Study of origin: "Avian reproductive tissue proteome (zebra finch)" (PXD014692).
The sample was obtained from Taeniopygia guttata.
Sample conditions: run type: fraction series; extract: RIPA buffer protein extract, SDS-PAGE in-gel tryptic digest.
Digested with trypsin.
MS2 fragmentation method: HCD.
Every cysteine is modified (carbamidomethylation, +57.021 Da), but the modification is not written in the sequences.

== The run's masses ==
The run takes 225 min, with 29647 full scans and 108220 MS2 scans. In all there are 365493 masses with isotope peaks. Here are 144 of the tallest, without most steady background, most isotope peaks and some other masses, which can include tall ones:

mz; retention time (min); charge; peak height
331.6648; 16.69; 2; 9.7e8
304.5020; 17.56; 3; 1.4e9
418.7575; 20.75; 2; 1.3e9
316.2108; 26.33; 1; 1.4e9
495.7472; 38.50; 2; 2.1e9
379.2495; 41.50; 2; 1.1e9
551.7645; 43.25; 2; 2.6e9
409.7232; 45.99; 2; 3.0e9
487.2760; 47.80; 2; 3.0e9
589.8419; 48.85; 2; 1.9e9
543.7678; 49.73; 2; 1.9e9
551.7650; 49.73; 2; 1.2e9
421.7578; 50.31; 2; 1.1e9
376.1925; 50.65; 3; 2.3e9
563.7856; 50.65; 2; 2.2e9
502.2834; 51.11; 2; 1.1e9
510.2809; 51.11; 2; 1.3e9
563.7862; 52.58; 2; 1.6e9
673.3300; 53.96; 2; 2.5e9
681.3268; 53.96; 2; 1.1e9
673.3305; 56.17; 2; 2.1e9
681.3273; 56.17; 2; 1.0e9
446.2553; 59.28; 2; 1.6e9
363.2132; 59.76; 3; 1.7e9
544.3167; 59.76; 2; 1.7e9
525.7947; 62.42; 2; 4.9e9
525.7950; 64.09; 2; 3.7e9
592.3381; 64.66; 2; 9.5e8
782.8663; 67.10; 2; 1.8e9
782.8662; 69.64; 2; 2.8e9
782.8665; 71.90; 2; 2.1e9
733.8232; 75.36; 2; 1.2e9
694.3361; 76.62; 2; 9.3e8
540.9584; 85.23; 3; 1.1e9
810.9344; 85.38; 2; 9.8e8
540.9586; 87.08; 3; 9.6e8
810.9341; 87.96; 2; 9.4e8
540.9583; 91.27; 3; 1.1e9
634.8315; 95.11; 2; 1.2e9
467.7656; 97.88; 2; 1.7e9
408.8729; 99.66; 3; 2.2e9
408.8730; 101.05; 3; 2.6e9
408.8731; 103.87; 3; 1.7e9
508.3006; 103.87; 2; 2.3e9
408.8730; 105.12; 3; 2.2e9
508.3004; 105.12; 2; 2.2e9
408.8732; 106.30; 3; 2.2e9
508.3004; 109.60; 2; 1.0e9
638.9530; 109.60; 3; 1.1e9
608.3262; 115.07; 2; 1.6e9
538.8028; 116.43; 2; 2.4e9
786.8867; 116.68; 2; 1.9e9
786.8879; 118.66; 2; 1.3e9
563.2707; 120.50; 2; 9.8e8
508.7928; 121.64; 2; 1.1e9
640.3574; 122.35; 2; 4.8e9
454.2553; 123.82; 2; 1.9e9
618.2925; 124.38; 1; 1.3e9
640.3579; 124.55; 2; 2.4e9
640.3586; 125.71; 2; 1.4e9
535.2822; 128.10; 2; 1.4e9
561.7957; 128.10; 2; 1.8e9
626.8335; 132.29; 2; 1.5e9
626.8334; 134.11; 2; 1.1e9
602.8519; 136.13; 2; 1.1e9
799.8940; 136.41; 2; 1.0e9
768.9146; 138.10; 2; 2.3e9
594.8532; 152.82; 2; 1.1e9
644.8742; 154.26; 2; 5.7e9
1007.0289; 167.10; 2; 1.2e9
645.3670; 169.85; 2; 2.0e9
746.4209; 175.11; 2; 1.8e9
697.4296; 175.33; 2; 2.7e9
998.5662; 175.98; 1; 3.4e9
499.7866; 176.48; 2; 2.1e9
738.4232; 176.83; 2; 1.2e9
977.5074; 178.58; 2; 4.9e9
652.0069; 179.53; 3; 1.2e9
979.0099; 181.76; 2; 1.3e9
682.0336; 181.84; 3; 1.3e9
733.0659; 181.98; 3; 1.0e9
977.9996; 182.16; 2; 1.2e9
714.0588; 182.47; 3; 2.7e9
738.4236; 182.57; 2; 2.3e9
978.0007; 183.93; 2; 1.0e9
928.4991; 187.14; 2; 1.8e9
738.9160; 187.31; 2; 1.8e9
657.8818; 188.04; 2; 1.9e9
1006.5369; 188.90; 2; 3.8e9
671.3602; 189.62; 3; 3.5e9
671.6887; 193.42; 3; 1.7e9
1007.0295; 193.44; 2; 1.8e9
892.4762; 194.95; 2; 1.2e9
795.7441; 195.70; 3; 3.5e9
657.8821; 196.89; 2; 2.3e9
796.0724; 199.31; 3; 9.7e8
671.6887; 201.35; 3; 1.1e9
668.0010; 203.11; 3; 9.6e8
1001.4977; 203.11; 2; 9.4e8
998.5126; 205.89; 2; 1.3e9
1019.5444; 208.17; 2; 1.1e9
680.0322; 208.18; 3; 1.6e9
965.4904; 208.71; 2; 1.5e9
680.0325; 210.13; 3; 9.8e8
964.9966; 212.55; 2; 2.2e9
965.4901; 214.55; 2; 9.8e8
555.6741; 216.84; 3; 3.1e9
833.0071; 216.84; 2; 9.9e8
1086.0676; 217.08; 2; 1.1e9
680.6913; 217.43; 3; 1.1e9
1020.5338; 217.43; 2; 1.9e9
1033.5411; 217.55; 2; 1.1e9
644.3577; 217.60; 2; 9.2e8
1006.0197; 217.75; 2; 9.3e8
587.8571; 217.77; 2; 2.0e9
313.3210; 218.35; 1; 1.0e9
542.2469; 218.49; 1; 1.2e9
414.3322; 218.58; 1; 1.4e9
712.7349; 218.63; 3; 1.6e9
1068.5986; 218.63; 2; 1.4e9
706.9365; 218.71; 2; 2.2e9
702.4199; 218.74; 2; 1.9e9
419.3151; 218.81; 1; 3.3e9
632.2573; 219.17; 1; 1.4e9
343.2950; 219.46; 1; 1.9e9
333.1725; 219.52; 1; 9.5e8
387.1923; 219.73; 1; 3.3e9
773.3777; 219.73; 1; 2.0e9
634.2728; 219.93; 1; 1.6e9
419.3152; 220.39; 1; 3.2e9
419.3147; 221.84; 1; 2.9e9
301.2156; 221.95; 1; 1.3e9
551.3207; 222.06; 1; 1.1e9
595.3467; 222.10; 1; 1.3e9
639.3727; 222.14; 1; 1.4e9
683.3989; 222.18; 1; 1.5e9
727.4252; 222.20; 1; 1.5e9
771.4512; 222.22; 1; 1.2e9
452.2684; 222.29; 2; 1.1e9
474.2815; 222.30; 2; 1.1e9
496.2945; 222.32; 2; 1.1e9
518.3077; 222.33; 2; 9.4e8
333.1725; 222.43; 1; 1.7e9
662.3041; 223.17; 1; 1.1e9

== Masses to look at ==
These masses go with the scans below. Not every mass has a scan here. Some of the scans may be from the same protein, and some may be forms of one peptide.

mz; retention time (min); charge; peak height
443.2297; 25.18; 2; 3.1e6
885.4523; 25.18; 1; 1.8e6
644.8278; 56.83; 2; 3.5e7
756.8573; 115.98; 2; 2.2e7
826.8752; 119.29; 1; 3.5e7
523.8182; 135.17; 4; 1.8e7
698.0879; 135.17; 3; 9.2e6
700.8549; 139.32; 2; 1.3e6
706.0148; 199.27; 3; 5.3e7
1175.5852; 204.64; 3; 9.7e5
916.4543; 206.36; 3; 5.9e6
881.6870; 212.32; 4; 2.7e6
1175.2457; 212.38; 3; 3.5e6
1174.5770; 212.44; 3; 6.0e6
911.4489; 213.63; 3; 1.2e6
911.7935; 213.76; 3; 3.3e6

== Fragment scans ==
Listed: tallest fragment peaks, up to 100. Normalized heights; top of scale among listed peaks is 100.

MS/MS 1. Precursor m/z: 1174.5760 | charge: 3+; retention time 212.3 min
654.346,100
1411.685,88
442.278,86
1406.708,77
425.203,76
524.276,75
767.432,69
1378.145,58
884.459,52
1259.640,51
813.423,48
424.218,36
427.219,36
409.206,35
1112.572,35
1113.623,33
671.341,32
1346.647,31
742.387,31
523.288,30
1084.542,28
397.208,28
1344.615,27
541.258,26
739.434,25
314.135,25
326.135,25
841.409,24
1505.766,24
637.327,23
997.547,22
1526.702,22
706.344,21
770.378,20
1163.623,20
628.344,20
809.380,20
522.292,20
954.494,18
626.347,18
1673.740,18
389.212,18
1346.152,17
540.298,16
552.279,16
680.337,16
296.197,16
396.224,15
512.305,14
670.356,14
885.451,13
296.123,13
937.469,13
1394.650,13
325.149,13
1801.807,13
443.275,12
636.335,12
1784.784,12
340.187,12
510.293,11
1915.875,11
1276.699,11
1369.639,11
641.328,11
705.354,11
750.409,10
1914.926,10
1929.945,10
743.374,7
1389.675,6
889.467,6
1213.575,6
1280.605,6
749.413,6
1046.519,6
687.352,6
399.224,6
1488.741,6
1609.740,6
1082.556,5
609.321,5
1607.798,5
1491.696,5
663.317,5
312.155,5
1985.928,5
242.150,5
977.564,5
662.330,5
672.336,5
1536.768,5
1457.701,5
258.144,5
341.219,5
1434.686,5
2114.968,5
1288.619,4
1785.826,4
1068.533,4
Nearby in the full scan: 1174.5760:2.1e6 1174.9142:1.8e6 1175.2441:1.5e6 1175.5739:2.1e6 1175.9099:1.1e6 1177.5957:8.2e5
Peptide: IPESINIPLGELMEALQM[Oxidation]DPTEFKEQYNQK (confidence 99%)
Source protein: Rhodanese domain-containing protein (TSTD3, H0ZPW3)
Fragment annotation: 654.346 [b6], 1411.685 [y11], 767.432 [b7], 1378.145 [y23(2+)], 427.219 [b4], 409.206 [b4-H2O], 1346.647 [y23-CH4SO(2+) isotope], 1084.542 [y8], 397.208 [internal PLGE], 541.258 [internal PESIN], 739.434 [a7], 314.135 [internal PES], 637.327 [b6-NH3], 1526.702 [y12], 706.344 [y11(2+)], 1163.623 [b11], 809.380 [y6], 522.292 [b5-H2O], 626.347 [a6], 1673.740 [y13], 389.212 [y3], 1346.152 [y23-CH4SO(2+)], 540.298 [b5], 552.279 [y4], 680.337 [y5], 512.305 [a5], 296.123 [internal PES-H2O], 937.469 [y7], 1394.650 [y11-NH3], 1801.807 [y14], 636.335 [b6-H2O], 1784.784 [y14-NH3], 340.187 [b3], 510.293 [internal PLGEL], 1276.699 [b12], 1369.639 [y23-NH3(2+)], 641.328 [internal PLGELM], 750.409 [b7-NH3], 1213.575 [y9], 749.413 [b7-H2O], 399.224 [a4], 1609.740 [y13-CH4SO], 1491.696 [y25(2+)], 663.317 [y5-NH3], 1985.928 [y16], 977.564 [b9], 1536.768 [b14], 258.144 [y2-NH3], 341.219 [internal INI], 1434.686 [y24(2+)], 2114.968 [y17]

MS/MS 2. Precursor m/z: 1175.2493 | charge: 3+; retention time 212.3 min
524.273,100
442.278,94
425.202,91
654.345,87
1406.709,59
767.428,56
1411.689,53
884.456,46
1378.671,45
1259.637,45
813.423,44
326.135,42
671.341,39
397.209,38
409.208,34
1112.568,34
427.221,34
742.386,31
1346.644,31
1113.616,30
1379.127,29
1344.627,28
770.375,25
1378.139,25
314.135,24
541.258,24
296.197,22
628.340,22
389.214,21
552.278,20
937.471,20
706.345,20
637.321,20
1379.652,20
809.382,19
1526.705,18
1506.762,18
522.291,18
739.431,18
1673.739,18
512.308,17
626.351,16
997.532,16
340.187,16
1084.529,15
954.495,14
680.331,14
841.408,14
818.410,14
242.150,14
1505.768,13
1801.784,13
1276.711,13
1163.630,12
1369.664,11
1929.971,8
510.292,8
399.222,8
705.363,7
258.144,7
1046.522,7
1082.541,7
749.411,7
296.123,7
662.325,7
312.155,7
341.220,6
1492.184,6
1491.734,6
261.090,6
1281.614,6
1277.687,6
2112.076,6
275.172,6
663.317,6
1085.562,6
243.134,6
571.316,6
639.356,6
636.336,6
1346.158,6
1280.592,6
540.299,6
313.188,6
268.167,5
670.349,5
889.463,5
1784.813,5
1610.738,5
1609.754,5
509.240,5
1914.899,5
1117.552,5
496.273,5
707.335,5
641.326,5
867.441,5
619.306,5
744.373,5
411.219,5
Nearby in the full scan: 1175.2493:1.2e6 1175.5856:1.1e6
Peptide: IPESINIPLGELMEALQM[Oxidation]DPTEFKEQYNQK with an M+2 precursor (confidence 98%)
Source protein: Rhodanese domain-containing protein (TSTD3, H0ZPW3)
Fragment annotation: 654.345 [b6], 767.428 [b7], 1411.689 [y11], 397.209 [internal PLGE], 409.208 [b4-H2O], 427.221 [b4], 1378.139 [y23(2+)], 314.135 [internal PES], 541.258 [internal PESIN], 389.214 [y3], 552.278 [y4], 937.471 [y7], 706.345 [y11(2+)], 637.321 [b6-NH3], 809.382 [y6], 1526.705 [y12], 522.291 [b5-H2O], 739.431 [a7], 1673.739 [y13], 512.308 [a5], 626.351 [a6], 340.187 [b3], 1084.529 [y8], 680.331 [y5], 1801.784 [y14], 1276.711 [b12], 1163.630 [b11], 1369.664 [y23-NH3(2+)], 510.292 [internal PLGEL], 399.222 [a4], 258.144 [y2-NH3], 749.411 [b7-H2O], 296.123 [internal PES-H2O], 341.220 [internal INI], 1491.734 [y25(2+)], 275.172 [y2], 663.317 [y5-NH3], 636.336 [b6-H2O], 1346.158 [y23-CH4SO(2+)], 540.299 [b5], 313.188 [internal ALQ], 268.167 [internal PLG], 1784.813 [y14-NH3], 1609.754 [y13-CH4SO], 1914.899 [y15]

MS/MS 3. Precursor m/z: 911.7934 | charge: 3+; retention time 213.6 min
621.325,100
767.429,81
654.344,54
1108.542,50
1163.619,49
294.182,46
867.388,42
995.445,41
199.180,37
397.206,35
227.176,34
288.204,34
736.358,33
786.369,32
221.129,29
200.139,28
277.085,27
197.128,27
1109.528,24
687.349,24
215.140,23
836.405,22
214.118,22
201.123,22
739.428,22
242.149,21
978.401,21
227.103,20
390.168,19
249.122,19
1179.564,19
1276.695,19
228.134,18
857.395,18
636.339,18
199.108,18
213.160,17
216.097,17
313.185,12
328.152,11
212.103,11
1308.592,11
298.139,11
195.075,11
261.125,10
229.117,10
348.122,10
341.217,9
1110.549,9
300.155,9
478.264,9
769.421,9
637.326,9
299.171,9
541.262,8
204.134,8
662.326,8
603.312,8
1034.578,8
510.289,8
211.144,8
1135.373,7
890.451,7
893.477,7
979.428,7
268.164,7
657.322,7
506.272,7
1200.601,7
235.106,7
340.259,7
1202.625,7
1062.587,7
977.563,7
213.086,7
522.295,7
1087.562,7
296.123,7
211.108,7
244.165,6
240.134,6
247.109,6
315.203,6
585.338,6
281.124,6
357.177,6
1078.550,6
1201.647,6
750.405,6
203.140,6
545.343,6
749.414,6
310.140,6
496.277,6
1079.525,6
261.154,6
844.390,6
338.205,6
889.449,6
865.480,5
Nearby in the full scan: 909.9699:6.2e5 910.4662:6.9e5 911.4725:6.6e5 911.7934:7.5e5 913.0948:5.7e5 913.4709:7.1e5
Peptide: IPESINIPLGELM[Oxidation]EALQMDPTEFK with an M+2 precursor (confidence 99%)
Source protein: Rhodanese domain-containing protein (TSTD3, H0ZPW3)
Fragment annotation: 621.325 [y5], 767.429 [b7], 654.344 [b6], 1108.542 [y9], 1163.619 [b11], 294.182 [y2], 867.388 [y7], 995.445 [y8], 397.206 [internal PLGE], 736.358 [y6], 739.428 [a7], 390.168 [internal ELM[Oxidation]], 1179.564 [y10], 1276.695 [b12], 636.339 [b6-H2O], 313.185 [internal ALQ], 328.152 [internal PTE], 1308.592 [y11], 348.122 [internal M[Oxidation]EA], 341.217 [internal INI], 300.155 [internal LGE], 637.326 [b6-NH3], 541.262 [internal PESIN], 603.312 [y5-H2O], 1034.578 [b10], 510.289 [internal PLGEL], 211.144 [b2], 268.164 [internal PLG], 657.322 [internal PLGELM[Oxidation]], 977.563 [b9], 522.295 [b5-H2O], 750.405 [b7-NH3], 749.414 [b7-H2O], 310.140 [internal PTE-H2O]

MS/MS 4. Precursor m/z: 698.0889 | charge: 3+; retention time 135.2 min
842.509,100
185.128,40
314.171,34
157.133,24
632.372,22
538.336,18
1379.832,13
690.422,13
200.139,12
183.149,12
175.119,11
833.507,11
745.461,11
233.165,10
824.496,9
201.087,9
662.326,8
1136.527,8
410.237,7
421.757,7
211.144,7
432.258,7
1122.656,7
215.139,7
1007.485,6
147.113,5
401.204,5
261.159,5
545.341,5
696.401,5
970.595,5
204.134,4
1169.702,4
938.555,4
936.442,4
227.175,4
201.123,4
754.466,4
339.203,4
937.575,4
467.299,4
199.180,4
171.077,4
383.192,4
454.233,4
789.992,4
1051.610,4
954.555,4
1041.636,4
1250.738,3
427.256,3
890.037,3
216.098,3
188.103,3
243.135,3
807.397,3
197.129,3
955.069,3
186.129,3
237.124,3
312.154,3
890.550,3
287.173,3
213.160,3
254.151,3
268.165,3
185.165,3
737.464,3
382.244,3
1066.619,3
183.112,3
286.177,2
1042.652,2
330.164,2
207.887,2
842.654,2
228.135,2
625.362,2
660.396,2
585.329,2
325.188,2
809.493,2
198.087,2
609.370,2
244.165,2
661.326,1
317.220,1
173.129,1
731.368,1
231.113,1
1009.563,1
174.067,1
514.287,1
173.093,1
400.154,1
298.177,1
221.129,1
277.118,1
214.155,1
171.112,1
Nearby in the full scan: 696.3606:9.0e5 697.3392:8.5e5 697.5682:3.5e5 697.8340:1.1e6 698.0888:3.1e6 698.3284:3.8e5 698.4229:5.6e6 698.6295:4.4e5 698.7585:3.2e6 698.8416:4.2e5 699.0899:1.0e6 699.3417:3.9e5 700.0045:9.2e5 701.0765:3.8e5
Peptide: LAELSAKPLGAAKPLSLGSLR (confidence 99%)
Source protein: Glutathione peroxidase 1 (GPX1, B5FYK1)
Fragment annotation: 842.509 [y8], 185.128 [b2], 314.171 [b3], 157.133 [a2], 632.372 [y6], 538.336 [internal PLGAAK], 1379.832 [y14], 690.422 [y14(2+)], 200.139 [internal AK], 183.149 [internal PL-CO], 175.119 [y1], 833.507 [y17(2+)], 745.461 [y7], 824.496 [y8-H2O], 201.087 [internal AE], 410.237 [internal PLGAA], 421.757 [y8(2+)], 211.144 [internal PL], 432.258 [y4], 1122.656 [b12], 215.139 [internal EL-CO], 401.204 [internal AELS], 545.341 [y5], 696.401 [b7-NH3], 970.595 [y9], 1169.702 [y12], 201.123 [internal LS], 754.466 [y15(2+)], 339.203 [internal PLGA], 789.992 [y16(2+)], 1051.610 [b11], 954.555 [y19(2+)], 1041.636 [y10], 1250.738 [b13], 427.256 [b4], 890.037 [y18(2+)], 243.135 [internal EL], 312.154 [internal ELS-H2O], 287.173 [internal SAK], 268.165 [internal PLG], 183.112 [internal LS-H2O], 286.177 [a3], 330.164 [internal ELS], 660.396 [y20(3+)], 585.329 [b6], 173.129 [internal LS-CO], 514.287 [b5], 173.093 [internal AE-CO], 298.177 [internal PLS], 171.112 [internal LG]

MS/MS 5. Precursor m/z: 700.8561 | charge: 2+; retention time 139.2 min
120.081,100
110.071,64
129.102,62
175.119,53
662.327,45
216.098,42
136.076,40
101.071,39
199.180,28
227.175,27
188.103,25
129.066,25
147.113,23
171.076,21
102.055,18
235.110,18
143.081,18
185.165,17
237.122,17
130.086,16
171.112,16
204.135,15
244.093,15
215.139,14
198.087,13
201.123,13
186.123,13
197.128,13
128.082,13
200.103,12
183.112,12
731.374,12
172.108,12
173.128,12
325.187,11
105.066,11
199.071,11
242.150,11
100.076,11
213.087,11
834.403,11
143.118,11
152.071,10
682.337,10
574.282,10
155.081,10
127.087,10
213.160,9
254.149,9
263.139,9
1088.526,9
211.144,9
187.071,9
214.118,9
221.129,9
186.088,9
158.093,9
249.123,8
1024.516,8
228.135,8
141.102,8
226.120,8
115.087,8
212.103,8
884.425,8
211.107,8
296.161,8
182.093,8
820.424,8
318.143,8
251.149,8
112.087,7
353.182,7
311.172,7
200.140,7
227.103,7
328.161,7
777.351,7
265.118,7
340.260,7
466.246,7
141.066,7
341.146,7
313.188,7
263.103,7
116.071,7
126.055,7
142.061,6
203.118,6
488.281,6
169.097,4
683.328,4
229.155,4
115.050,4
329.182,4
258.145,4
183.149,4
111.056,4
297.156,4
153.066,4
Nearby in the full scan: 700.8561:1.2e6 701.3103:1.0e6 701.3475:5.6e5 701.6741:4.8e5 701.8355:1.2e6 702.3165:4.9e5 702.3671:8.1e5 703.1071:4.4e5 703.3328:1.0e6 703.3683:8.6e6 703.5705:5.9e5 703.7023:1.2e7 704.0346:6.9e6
Peptide: QALGFAM[Oxidation]SLGFSR (confidence 90%)
Source protein: Rhodanese domain-containing protein (TSTD3, H0ZPW3)
Fragment annotation: 120.081 [F immonium], 175.119 [y1], 101.071 [a1], 200.103 [b2], 172.108 [a2], 242.150 [internal ALG], 1088.526 [y10], 158.093 [y1-NH3], 1024.516 [y10-CH4SO], 884.425 [y8], 296.161 [b3-NH3], 182.093 [b2-H2O], 112.087 [R-NH3 immonium], 353.182 [b4-NH3], 466.246 [y4], 313.188 [b3], 258.145 [internal SLG]

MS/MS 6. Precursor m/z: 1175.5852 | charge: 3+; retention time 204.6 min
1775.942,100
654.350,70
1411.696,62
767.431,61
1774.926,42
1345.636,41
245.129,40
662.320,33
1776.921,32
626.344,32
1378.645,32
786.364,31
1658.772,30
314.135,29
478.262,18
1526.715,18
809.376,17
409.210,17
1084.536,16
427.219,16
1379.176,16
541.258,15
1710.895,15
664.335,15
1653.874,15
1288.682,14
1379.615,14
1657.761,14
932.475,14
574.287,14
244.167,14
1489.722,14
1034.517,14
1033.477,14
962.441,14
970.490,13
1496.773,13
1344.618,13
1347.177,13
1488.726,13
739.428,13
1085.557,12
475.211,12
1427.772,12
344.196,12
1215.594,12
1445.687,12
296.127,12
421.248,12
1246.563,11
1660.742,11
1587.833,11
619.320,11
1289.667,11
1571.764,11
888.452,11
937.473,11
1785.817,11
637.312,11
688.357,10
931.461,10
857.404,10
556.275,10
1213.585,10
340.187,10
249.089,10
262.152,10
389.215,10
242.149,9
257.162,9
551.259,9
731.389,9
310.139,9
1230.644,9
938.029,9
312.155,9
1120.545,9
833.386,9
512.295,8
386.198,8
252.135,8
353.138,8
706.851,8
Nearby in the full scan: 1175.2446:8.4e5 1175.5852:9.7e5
Peptide: IPESINIPLGELM[Oxidation]EALQMDPTEFKEQYNQK with an M+3 precursor (confidence 85%)
Source protein: Rhodanese domain-containing protein (TSTD3, H0ZPW3)
Fragment annotation: 654.350 [b6], 1411.696 [y11], 767.431 [b7], 1658.772 [y13 isotope], 314.135 [internal PES], 1526.715 [y12], 809.376 [y6], 409.210 [b4-H2O], 1084.536 [y8], 427.219 [b4], 1657.761 [y13], 296.127 [internal PES-H2O], 937.473 [y7], 1785.817 [y14], 1213.585 [y9], 340.187 [b3], 389.215 [y3], 257.162 [y2-H2O]

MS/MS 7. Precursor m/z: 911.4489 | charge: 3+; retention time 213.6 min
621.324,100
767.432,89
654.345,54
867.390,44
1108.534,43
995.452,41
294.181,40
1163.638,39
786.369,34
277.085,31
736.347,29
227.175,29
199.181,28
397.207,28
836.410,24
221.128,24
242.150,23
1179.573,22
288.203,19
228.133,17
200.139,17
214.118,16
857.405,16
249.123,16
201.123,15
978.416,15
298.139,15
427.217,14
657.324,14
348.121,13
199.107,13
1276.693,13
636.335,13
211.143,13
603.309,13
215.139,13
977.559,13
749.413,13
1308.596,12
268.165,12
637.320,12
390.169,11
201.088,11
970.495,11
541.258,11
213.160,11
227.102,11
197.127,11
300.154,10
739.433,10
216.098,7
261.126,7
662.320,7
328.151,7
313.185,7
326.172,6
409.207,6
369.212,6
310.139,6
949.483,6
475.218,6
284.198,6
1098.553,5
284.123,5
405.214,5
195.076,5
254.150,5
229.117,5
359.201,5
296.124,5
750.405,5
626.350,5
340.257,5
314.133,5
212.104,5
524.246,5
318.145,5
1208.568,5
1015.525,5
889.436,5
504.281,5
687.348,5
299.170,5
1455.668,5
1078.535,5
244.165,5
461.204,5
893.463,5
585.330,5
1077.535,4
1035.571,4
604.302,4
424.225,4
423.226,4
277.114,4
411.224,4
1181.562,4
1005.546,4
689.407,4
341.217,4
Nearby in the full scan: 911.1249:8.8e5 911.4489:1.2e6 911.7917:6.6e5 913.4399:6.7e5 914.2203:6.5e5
Peptide: IPESINIPLGELM[Oxidation]EALQMDPTEFK with an M+1 precursor (confidence 90%)
Source protein: Rhodanese domain-containing protein (TSTD3, H0ZPW3)
Fragment annotation: 621.324 [y5], 767.432 [b7], 654.345 [b6], 867.390 [y7], 1108.534 [y9], 995.452 [y8], 294.181 [y2], 1163.638 [b11], 277.085 [internal M[Oxidation]E], 736.347 [y6], 397.207 [internal PLGE], 242.150 [internal LQ], 1179.573 [y10], 228.133 [internal IN], 200.139 [internal IN-CO], 201.123 [internal SI], 978.416 [y8-NH3], 427.217 [b4], 657.324 [internal PLGELM[Oxidation]], 348.121 [internal M[Oxidation]EA], 199.107 [internal PT], 1276.693 [b12], 636.335 [b6-H2O], 211.143 [b2], 603.309 [y5-H2O], 977.559 [b9], 749.413 [b7-H2O], 1308.596 [y11], 268.165 [internal PLG], 637.320 [b6-NH3], 390.169 [internal ELM[Oxidation]], 201.088 [internal EA], 541.258 [internal PESIN], 227.102 [internal PE], 300.154 [internal LGE], 739.433 [a7], 261.126 [internal LM[Oxidation]], 328.151 [internal PTE], 313.185 [internal ALQ], 409.207 [b4-H2O], 310.139 [internal PTE-H2O], 475.218 [internal PTEF], 405.214 [y3-H2O], 296.124 [internal PES-H2O], 750.405 [b7-NH3], 626.350 [a6], 314.133 [internal PES], 1455.668 [y12], 461.204 [internal LM[Oxidation]EA], 604.302 [y5-NH3], 423.226 [y3], 341.217 [internal INI]

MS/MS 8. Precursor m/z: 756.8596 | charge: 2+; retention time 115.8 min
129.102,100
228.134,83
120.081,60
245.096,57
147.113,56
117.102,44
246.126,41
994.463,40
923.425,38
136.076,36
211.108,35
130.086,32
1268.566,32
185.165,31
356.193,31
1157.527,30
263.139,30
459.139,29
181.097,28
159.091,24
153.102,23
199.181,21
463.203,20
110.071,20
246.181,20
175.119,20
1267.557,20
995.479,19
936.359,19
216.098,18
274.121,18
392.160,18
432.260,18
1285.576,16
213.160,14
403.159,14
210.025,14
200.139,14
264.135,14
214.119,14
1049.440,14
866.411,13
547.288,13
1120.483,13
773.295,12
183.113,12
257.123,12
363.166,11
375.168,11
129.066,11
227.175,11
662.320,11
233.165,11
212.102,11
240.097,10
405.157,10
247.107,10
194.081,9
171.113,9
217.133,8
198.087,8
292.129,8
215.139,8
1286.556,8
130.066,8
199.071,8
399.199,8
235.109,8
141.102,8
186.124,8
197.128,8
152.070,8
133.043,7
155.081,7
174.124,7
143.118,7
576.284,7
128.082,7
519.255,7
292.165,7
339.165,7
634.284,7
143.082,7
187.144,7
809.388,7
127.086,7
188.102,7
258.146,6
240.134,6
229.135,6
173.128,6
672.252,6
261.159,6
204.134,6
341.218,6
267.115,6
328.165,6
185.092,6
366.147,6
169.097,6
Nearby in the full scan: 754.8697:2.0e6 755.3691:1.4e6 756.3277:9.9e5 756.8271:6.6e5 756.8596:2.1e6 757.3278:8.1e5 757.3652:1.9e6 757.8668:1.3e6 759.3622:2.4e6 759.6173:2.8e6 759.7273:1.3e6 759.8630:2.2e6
Peptide: VQQYAGGFDDWVK (confidence 99%)
Source protein: Rhodanese domain-containing protein (TSTD3, H0ZPW3)
Fragment annotation: 129.102 [y1-H2O], 228.134 [b2], 120.081 [F immonium], 147.113 [y1], 994.463 [y9], 923.425 [y8], 136.076 [Y immonium], 211.108 [b2-NH3], 130.086 [y1-NH3], 1268.566 [y11-NH3], 356.193 [b3], 1157.527 [y10], 159.091 [W immonium], 246.181 [y2], 432.260 [y3], 1285.576 [y11], 200.139 [a2], 866.411 [y7], 547.288 [y4], 363.166 [internal QYA], 662.320 [y5], 292.129 [internal YAG], 519.255 [b4], 339.165 [b3-NH3], 809.388 [y6]

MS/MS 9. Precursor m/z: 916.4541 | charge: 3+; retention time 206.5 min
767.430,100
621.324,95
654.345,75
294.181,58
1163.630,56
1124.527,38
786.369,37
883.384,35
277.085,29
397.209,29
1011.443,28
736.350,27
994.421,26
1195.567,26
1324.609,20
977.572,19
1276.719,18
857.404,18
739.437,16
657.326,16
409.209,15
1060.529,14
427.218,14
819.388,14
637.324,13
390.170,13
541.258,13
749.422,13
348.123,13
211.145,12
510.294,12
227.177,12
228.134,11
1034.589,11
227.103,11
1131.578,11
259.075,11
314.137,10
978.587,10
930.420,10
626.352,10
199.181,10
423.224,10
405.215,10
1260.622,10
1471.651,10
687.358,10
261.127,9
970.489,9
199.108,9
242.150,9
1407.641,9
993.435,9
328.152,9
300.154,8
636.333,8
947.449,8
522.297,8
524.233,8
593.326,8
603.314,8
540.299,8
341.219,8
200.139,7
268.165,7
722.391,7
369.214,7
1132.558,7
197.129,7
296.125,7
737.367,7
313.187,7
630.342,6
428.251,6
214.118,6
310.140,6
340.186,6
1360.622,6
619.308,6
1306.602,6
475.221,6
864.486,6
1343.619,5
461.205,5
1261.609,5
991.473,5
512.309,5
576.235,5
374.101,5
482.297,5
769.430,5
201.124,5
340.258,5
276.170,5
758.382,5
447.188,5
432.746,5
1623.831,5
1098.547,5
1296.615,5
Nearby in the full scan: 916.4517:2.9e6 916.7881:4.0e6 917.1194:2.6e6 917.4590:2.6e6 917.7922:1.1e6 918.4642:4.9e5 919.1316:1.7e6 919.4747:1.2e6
Compared with scan 1, the neutral mass is about 774.37 Da lighter. Shared peaks include scan 1's b3, b4, b5, b6, b7, b9, b11 and b12.
Peptide: IPESINIPLGELM[Oxidation]EALQM[Oxidation]DPTEFK (confidence 99%)
Source protein: Rhodanese domain-containing protein (TSTD3, H0ZPW3)
Fragment annotation: 767.430 [b7], 621.324 [y5], 654.345 [b6], 294.181 [y2], 1163.630 [b11], 1124.527 [y9], 883.384 [y7], 277.085 [internal M[Oxidation]E], 397.209 [internal PLGE], 1011.443 [y8], 736.350 [y6], 994.421 [y8-NH3], 1195.567 [y10], 1324.609 [y11], 977.572 [b9], 1276.719 [b12], 739.437 [a7], 657.326 [internal PLGELM[Oxidation]], 409.209 [b4-H2O], 1060.529 [y9-CH4SO], 427.218 [b4], 819.388 [y7-CH4SO], 637.324 [b6-NH3], 390.170 [internal ELM[Oxidation]], 541.258 [internal PESIN], 749.422 [b7-H2O], 348.123 [internal M[Oxidation]EA], 211.145 [b2], 510.294 [internal PLGEL], 228.134 [internal IN], 1034.589 [b10], 227.103 [internal PE], 259.075 [internal M[Oxidation]E-H2O], 314.137 [internal PES], 626.352 [a6], 423.224 [y3], 405.215 [y3-H2O], 1471.651 [y12], 261.127 [internal LM[Oxidation]], 199.108 [internal PT], 242.150 [internal LQ], 1407.641 [y12-CH4SO], 993.435 [y8-H2O], 328.152 [internal PTE], 300.154 [internal LGE], 636.333 [b6-H2O], 947.449 [y8-CH4SO], 522.297 [b5-H2O], 603.314 [y5-H2O], 540.299 [b5], 341.219 [internal INI], 200.139 [internal IN-CO], 268.165 [internal PLG], 296.125 [internal PES-H2O], 313.187 [internal ALQ], 428.251 [internal SINI], 310.140 [internal PTE-H2O], 340.186 [b3], 1306.602 [y11-H2O], 475.221 [internal PTEF], 864.486 [b8], 461.205 [internal LM[Oxidation]EA], 512.309 [a5], 201.124 [internal SI], 276.170 [y2-H2O], 447.188 [internal GELM[Oxidation]], 1623.831 [b15]

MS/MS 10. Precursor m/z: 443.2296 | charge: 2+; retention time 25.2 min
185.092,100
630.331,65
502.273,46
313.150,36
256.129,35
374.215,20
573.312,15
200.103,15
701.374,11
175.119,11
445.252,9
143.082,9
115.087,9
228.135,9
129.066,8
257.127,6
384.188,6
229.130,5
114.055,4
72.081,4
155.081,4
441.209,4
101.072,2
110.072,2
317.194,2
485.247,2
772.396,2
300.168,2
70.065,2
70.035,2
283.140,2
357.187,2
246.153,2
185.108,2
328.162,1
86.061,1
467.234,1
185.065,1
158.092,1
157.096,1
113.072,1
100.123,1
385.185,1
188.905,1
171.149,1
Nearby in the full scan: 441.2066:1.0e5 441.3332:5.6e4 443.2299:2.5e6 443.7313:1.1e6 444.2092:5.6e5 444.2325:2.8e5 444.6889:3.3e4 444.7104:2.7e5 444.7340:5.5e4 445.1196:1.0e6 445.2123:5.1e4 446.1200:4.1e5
Peptide: [Acetyl]-AAAGAGAGAAR (confidence 99%)
Source protein: Glutathione peroxidase 1 (GPX1, B5FYK1)
Fragment annotation: 185.092 [b2], 630.331 [y8], 502.273 [y6], 313.150 [b4], 256.129 [b3], 374.215 [y4], 573.312 [y7], 200.103 [internal AAG], 701.374 [y9], 175.119 [y1], 445.252 [y5], 143.082 [internal AA], 115.087 [internal AA-CO], 228.135 [a3], 129.066 [internal AG], 384.188 [b5], 229.130 [y2-NH3], 114.055 [b1], 441.209 [b6], 101.072 [internal AG-CO], 317.194 [y3], 485.247 [y6-NH3], 300.168 [y3-NH3], 357.187 [y4-NH3], 246.153 [y2], 86.061 [a1], 158.092 [y1-NH3], 157.096 [a2]

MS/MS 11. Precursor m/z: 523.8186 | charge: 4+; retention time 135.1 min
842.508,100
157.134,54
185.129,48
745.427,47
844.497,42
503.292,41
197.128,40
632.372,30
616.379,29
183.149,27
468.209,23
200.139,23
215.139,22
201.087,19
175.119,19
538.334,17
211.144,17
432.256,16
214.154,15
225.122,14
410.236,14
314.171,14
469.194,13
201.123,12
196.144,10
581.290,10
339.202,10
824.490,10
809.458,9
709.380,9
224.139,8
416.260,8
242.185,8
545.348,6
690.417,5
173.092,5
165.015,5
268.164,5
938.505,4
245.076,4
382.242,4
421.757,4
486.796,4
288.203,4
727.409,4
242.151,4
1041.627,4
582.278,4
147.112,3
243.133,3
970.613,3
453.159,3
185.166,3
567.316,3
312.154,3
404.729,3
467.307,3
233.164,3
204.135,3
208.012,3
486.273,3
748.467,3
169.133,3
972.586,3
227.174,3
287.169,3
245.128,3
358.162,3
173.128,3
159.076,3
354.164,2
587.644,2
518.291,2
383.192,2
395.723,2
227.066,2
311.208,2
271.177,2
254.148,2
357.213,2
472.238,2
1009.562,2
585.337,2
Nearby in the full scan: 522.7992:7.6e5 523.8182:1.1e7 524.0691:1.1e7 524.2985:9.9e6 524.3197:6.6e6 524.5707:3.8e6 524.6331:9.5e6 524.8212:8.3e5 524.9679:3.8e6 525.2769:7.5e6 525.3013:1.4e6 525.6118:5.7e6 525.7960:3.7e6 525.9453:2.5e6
Same neutral mass as scan 4, at another charge and at about the same time. The peaks in common include scan 4's y4, y5, y6, y8, y8(2+), y9, y10 and y14(2+).
Peptide: LAELSAKPLGAAKPLSLGSLR (confidence 99%)
Source protein: Glutathione peroxidase 1 (GPX1, B5FYK1)
Fragment annotation: 842.508 [y8], 157.134 [a2], 185.129 [b2], 632.372 [y6], 175.119 [y1], 538.334 [internal PLGAAK], 432.256 [y4], 410.236 [internal PLGAA], 314.171 [b3], 339.202 [internal PLGA], 824.490 [y8-H2O], 545.348 [y5], 690.417 [y14(2+)], 268.164 [internal PLG], 421.757 [y8(2+)], 288.203 [y2], 1041.627 [y10], 970.613 [y9], 567.316 [b6-H2O], 287.169 [internal SAK], 271.177 [y2-NH3], 357.213 [b7(2+)]
Likely also present: QLEDLKVELSQLR (3+), giving 242.151 [b2], 416.260 [y3], 503.292 [y4], 616.379 [y5], 972.586 [y8]

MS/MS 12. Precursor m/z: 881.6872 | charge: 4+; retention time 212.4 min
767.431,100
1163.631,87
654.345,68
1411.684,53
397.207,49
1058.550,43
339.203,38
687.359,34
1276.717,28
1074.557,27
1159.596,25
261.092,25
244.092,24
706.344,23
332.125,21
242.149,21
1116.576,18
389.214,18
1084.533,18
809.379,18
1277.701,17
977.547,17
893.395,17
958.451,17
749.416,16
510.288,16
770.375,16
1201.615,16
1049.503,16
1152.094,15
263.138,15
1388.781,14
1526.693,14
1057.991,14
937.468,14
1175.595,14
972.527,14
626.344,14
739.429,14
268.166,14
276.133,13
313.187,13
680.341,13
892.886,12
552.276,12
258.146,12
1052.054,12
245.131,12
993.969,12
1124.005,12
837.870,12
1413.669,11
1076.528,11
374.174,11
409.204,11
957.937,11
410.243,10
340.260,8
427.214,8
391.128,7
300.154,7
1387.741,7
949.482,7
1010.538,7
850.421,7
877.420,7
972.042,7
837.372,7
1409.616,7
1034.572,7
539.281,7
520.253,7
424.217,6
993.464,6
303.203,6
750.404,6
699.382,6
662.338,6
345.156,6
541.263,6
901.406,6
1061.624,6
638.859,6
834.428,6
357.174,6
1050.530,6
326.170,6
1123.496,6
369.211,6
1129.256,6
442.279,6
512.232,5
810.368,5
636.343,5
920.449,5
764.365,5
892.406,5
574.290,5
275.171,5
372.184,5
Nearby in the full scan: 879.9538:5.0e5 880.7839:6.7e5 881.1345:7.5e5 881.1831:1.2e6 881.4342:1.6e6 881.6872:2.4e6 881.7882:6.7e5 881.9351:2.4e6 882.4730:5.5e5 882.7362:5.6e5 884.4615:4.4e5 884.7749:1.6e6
Peptide: IPESINIPLGELMEALQM[Oxidation]DPTEFKEQYNQK with an M+2 precursor (confidence 99%)
Source protein: Rhodanese domain-containing protein (TSTD3, H0ZPW3)
Fragment annotation: 767.431 [b7], 1163.631 [b11], 654.345 [b6], 1411.684 [y11], 397.207 [internal PLGE], 1276.717 [b12], 261.092 [internal ME], 706.344 [y11(2+)], 332.125 [internal MEA], 242.149 [internal LQ], 389.214 [y3], 1084.533 [y8], 809.379 [y6], 977.547 [b9], 893.395 [y14-NH3(2+) isotope], 749.416 [b7-H2O], 510.288 [internal PLGEL], 1526.693 [y12], 1057.991 [y17(2+)], 937.468 [y7], 739.429 [a7], 268.166 [internal PLG], 313.187 [internal ALQ], 680.341 [y5], 892.886 [y14-NH3(2+)], 552.276 [y4], 258.146 [y2-NH3], 245.131 [internal LM], 993.969 [y16(2+) isotope], 1124.005 [y18(2+) isotope], 837.870 [y13(2+) isotope], 374.174 [internal ELM], 409.204 [b4-H2O], 957.937 [y15(2+)], 427.214 [b4], 391.128 [internal QM[Oxidation]D], 300.154 [internal LGE], 837.372 [y13(2+)], 1034.572 [b10], 993.464 [y16(2+)], 750.404 [b7-NH3], 541.263 [internal PESIN], 901.406 [y14(2+)], 1123.496 [y18(2+)], 636.343 [b6-H2O], 920.449 [y7-NH3], 892.406 [y14-H2O(2+)], 275.171 [y2], 372.184 [y3-NH3]

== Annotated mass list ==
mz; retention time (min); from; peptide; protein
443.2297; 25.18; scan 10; [Acetyl]-AAAGAGAGAAR; GPX1
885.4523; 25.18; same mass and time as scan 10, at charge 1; [Acetyl]-AAAGAGAGAAR; GPX1
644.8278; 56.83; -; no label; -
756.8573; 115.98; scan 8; VQQYAGGFDDWVK; TSTD3
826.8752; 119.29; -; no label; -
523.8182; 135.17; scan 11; LAELSAKPLGAAKPLSLGSLR; GPX1
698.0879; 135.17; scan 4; LAELSAKPLGAAKPLSLGSLR; GPX1
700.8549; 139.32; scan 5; QALGFAM[Oxidation]SLGFSR; TSTD3
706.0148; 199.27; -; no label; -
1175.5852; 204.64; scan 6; IPESINIPLGELM[Oxidation]EALQMDPTEFKEQYNQK with an M+3 precursor; TSTD3
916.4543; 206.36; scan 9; IPESINIPLGELM[Oxidation]EALQM[Oxidation]DPTEFK; TSTD3
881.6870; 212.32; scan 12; IPESINIPLGELMEALQM[Oxidation]DPTEFKEQYNQK with an M+2 precursor; TSTD3
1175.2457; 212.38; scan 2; IPESINIPLGELMEALQM[Oxidation]DPTEFKEQYNQK with an M+2 precursor; TSTD3
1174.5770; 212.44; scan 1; IPESINIPLGELMEALQM[Oxidation]DPTEFKEQYNQK; TSTD3
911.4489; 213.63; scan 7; IPESINIPLGELM[Oxidation]EALQMDPTEFK with an M+1 precursor; TSTD3
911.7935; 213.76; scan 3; IPESINIPLGELM[Oxidation]EALQMDPTEFK with an M+2 precursor; TSTD3

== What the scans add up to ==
- Scans 1, 2, 3, 5, 6, 7, 8, 9 and 12: 4 peptides of Rhodanese domain-containing protein (TSTD3, H0ZPW3). These scans cover residues 88-117 and 137-162 of its 169 residues.
- Scans 4, 10 and 11: 2 peptides of Glutathione peroxidase 1 (GPX1, B5FYK1). These scans cover residues 2-33 of its 45 residues.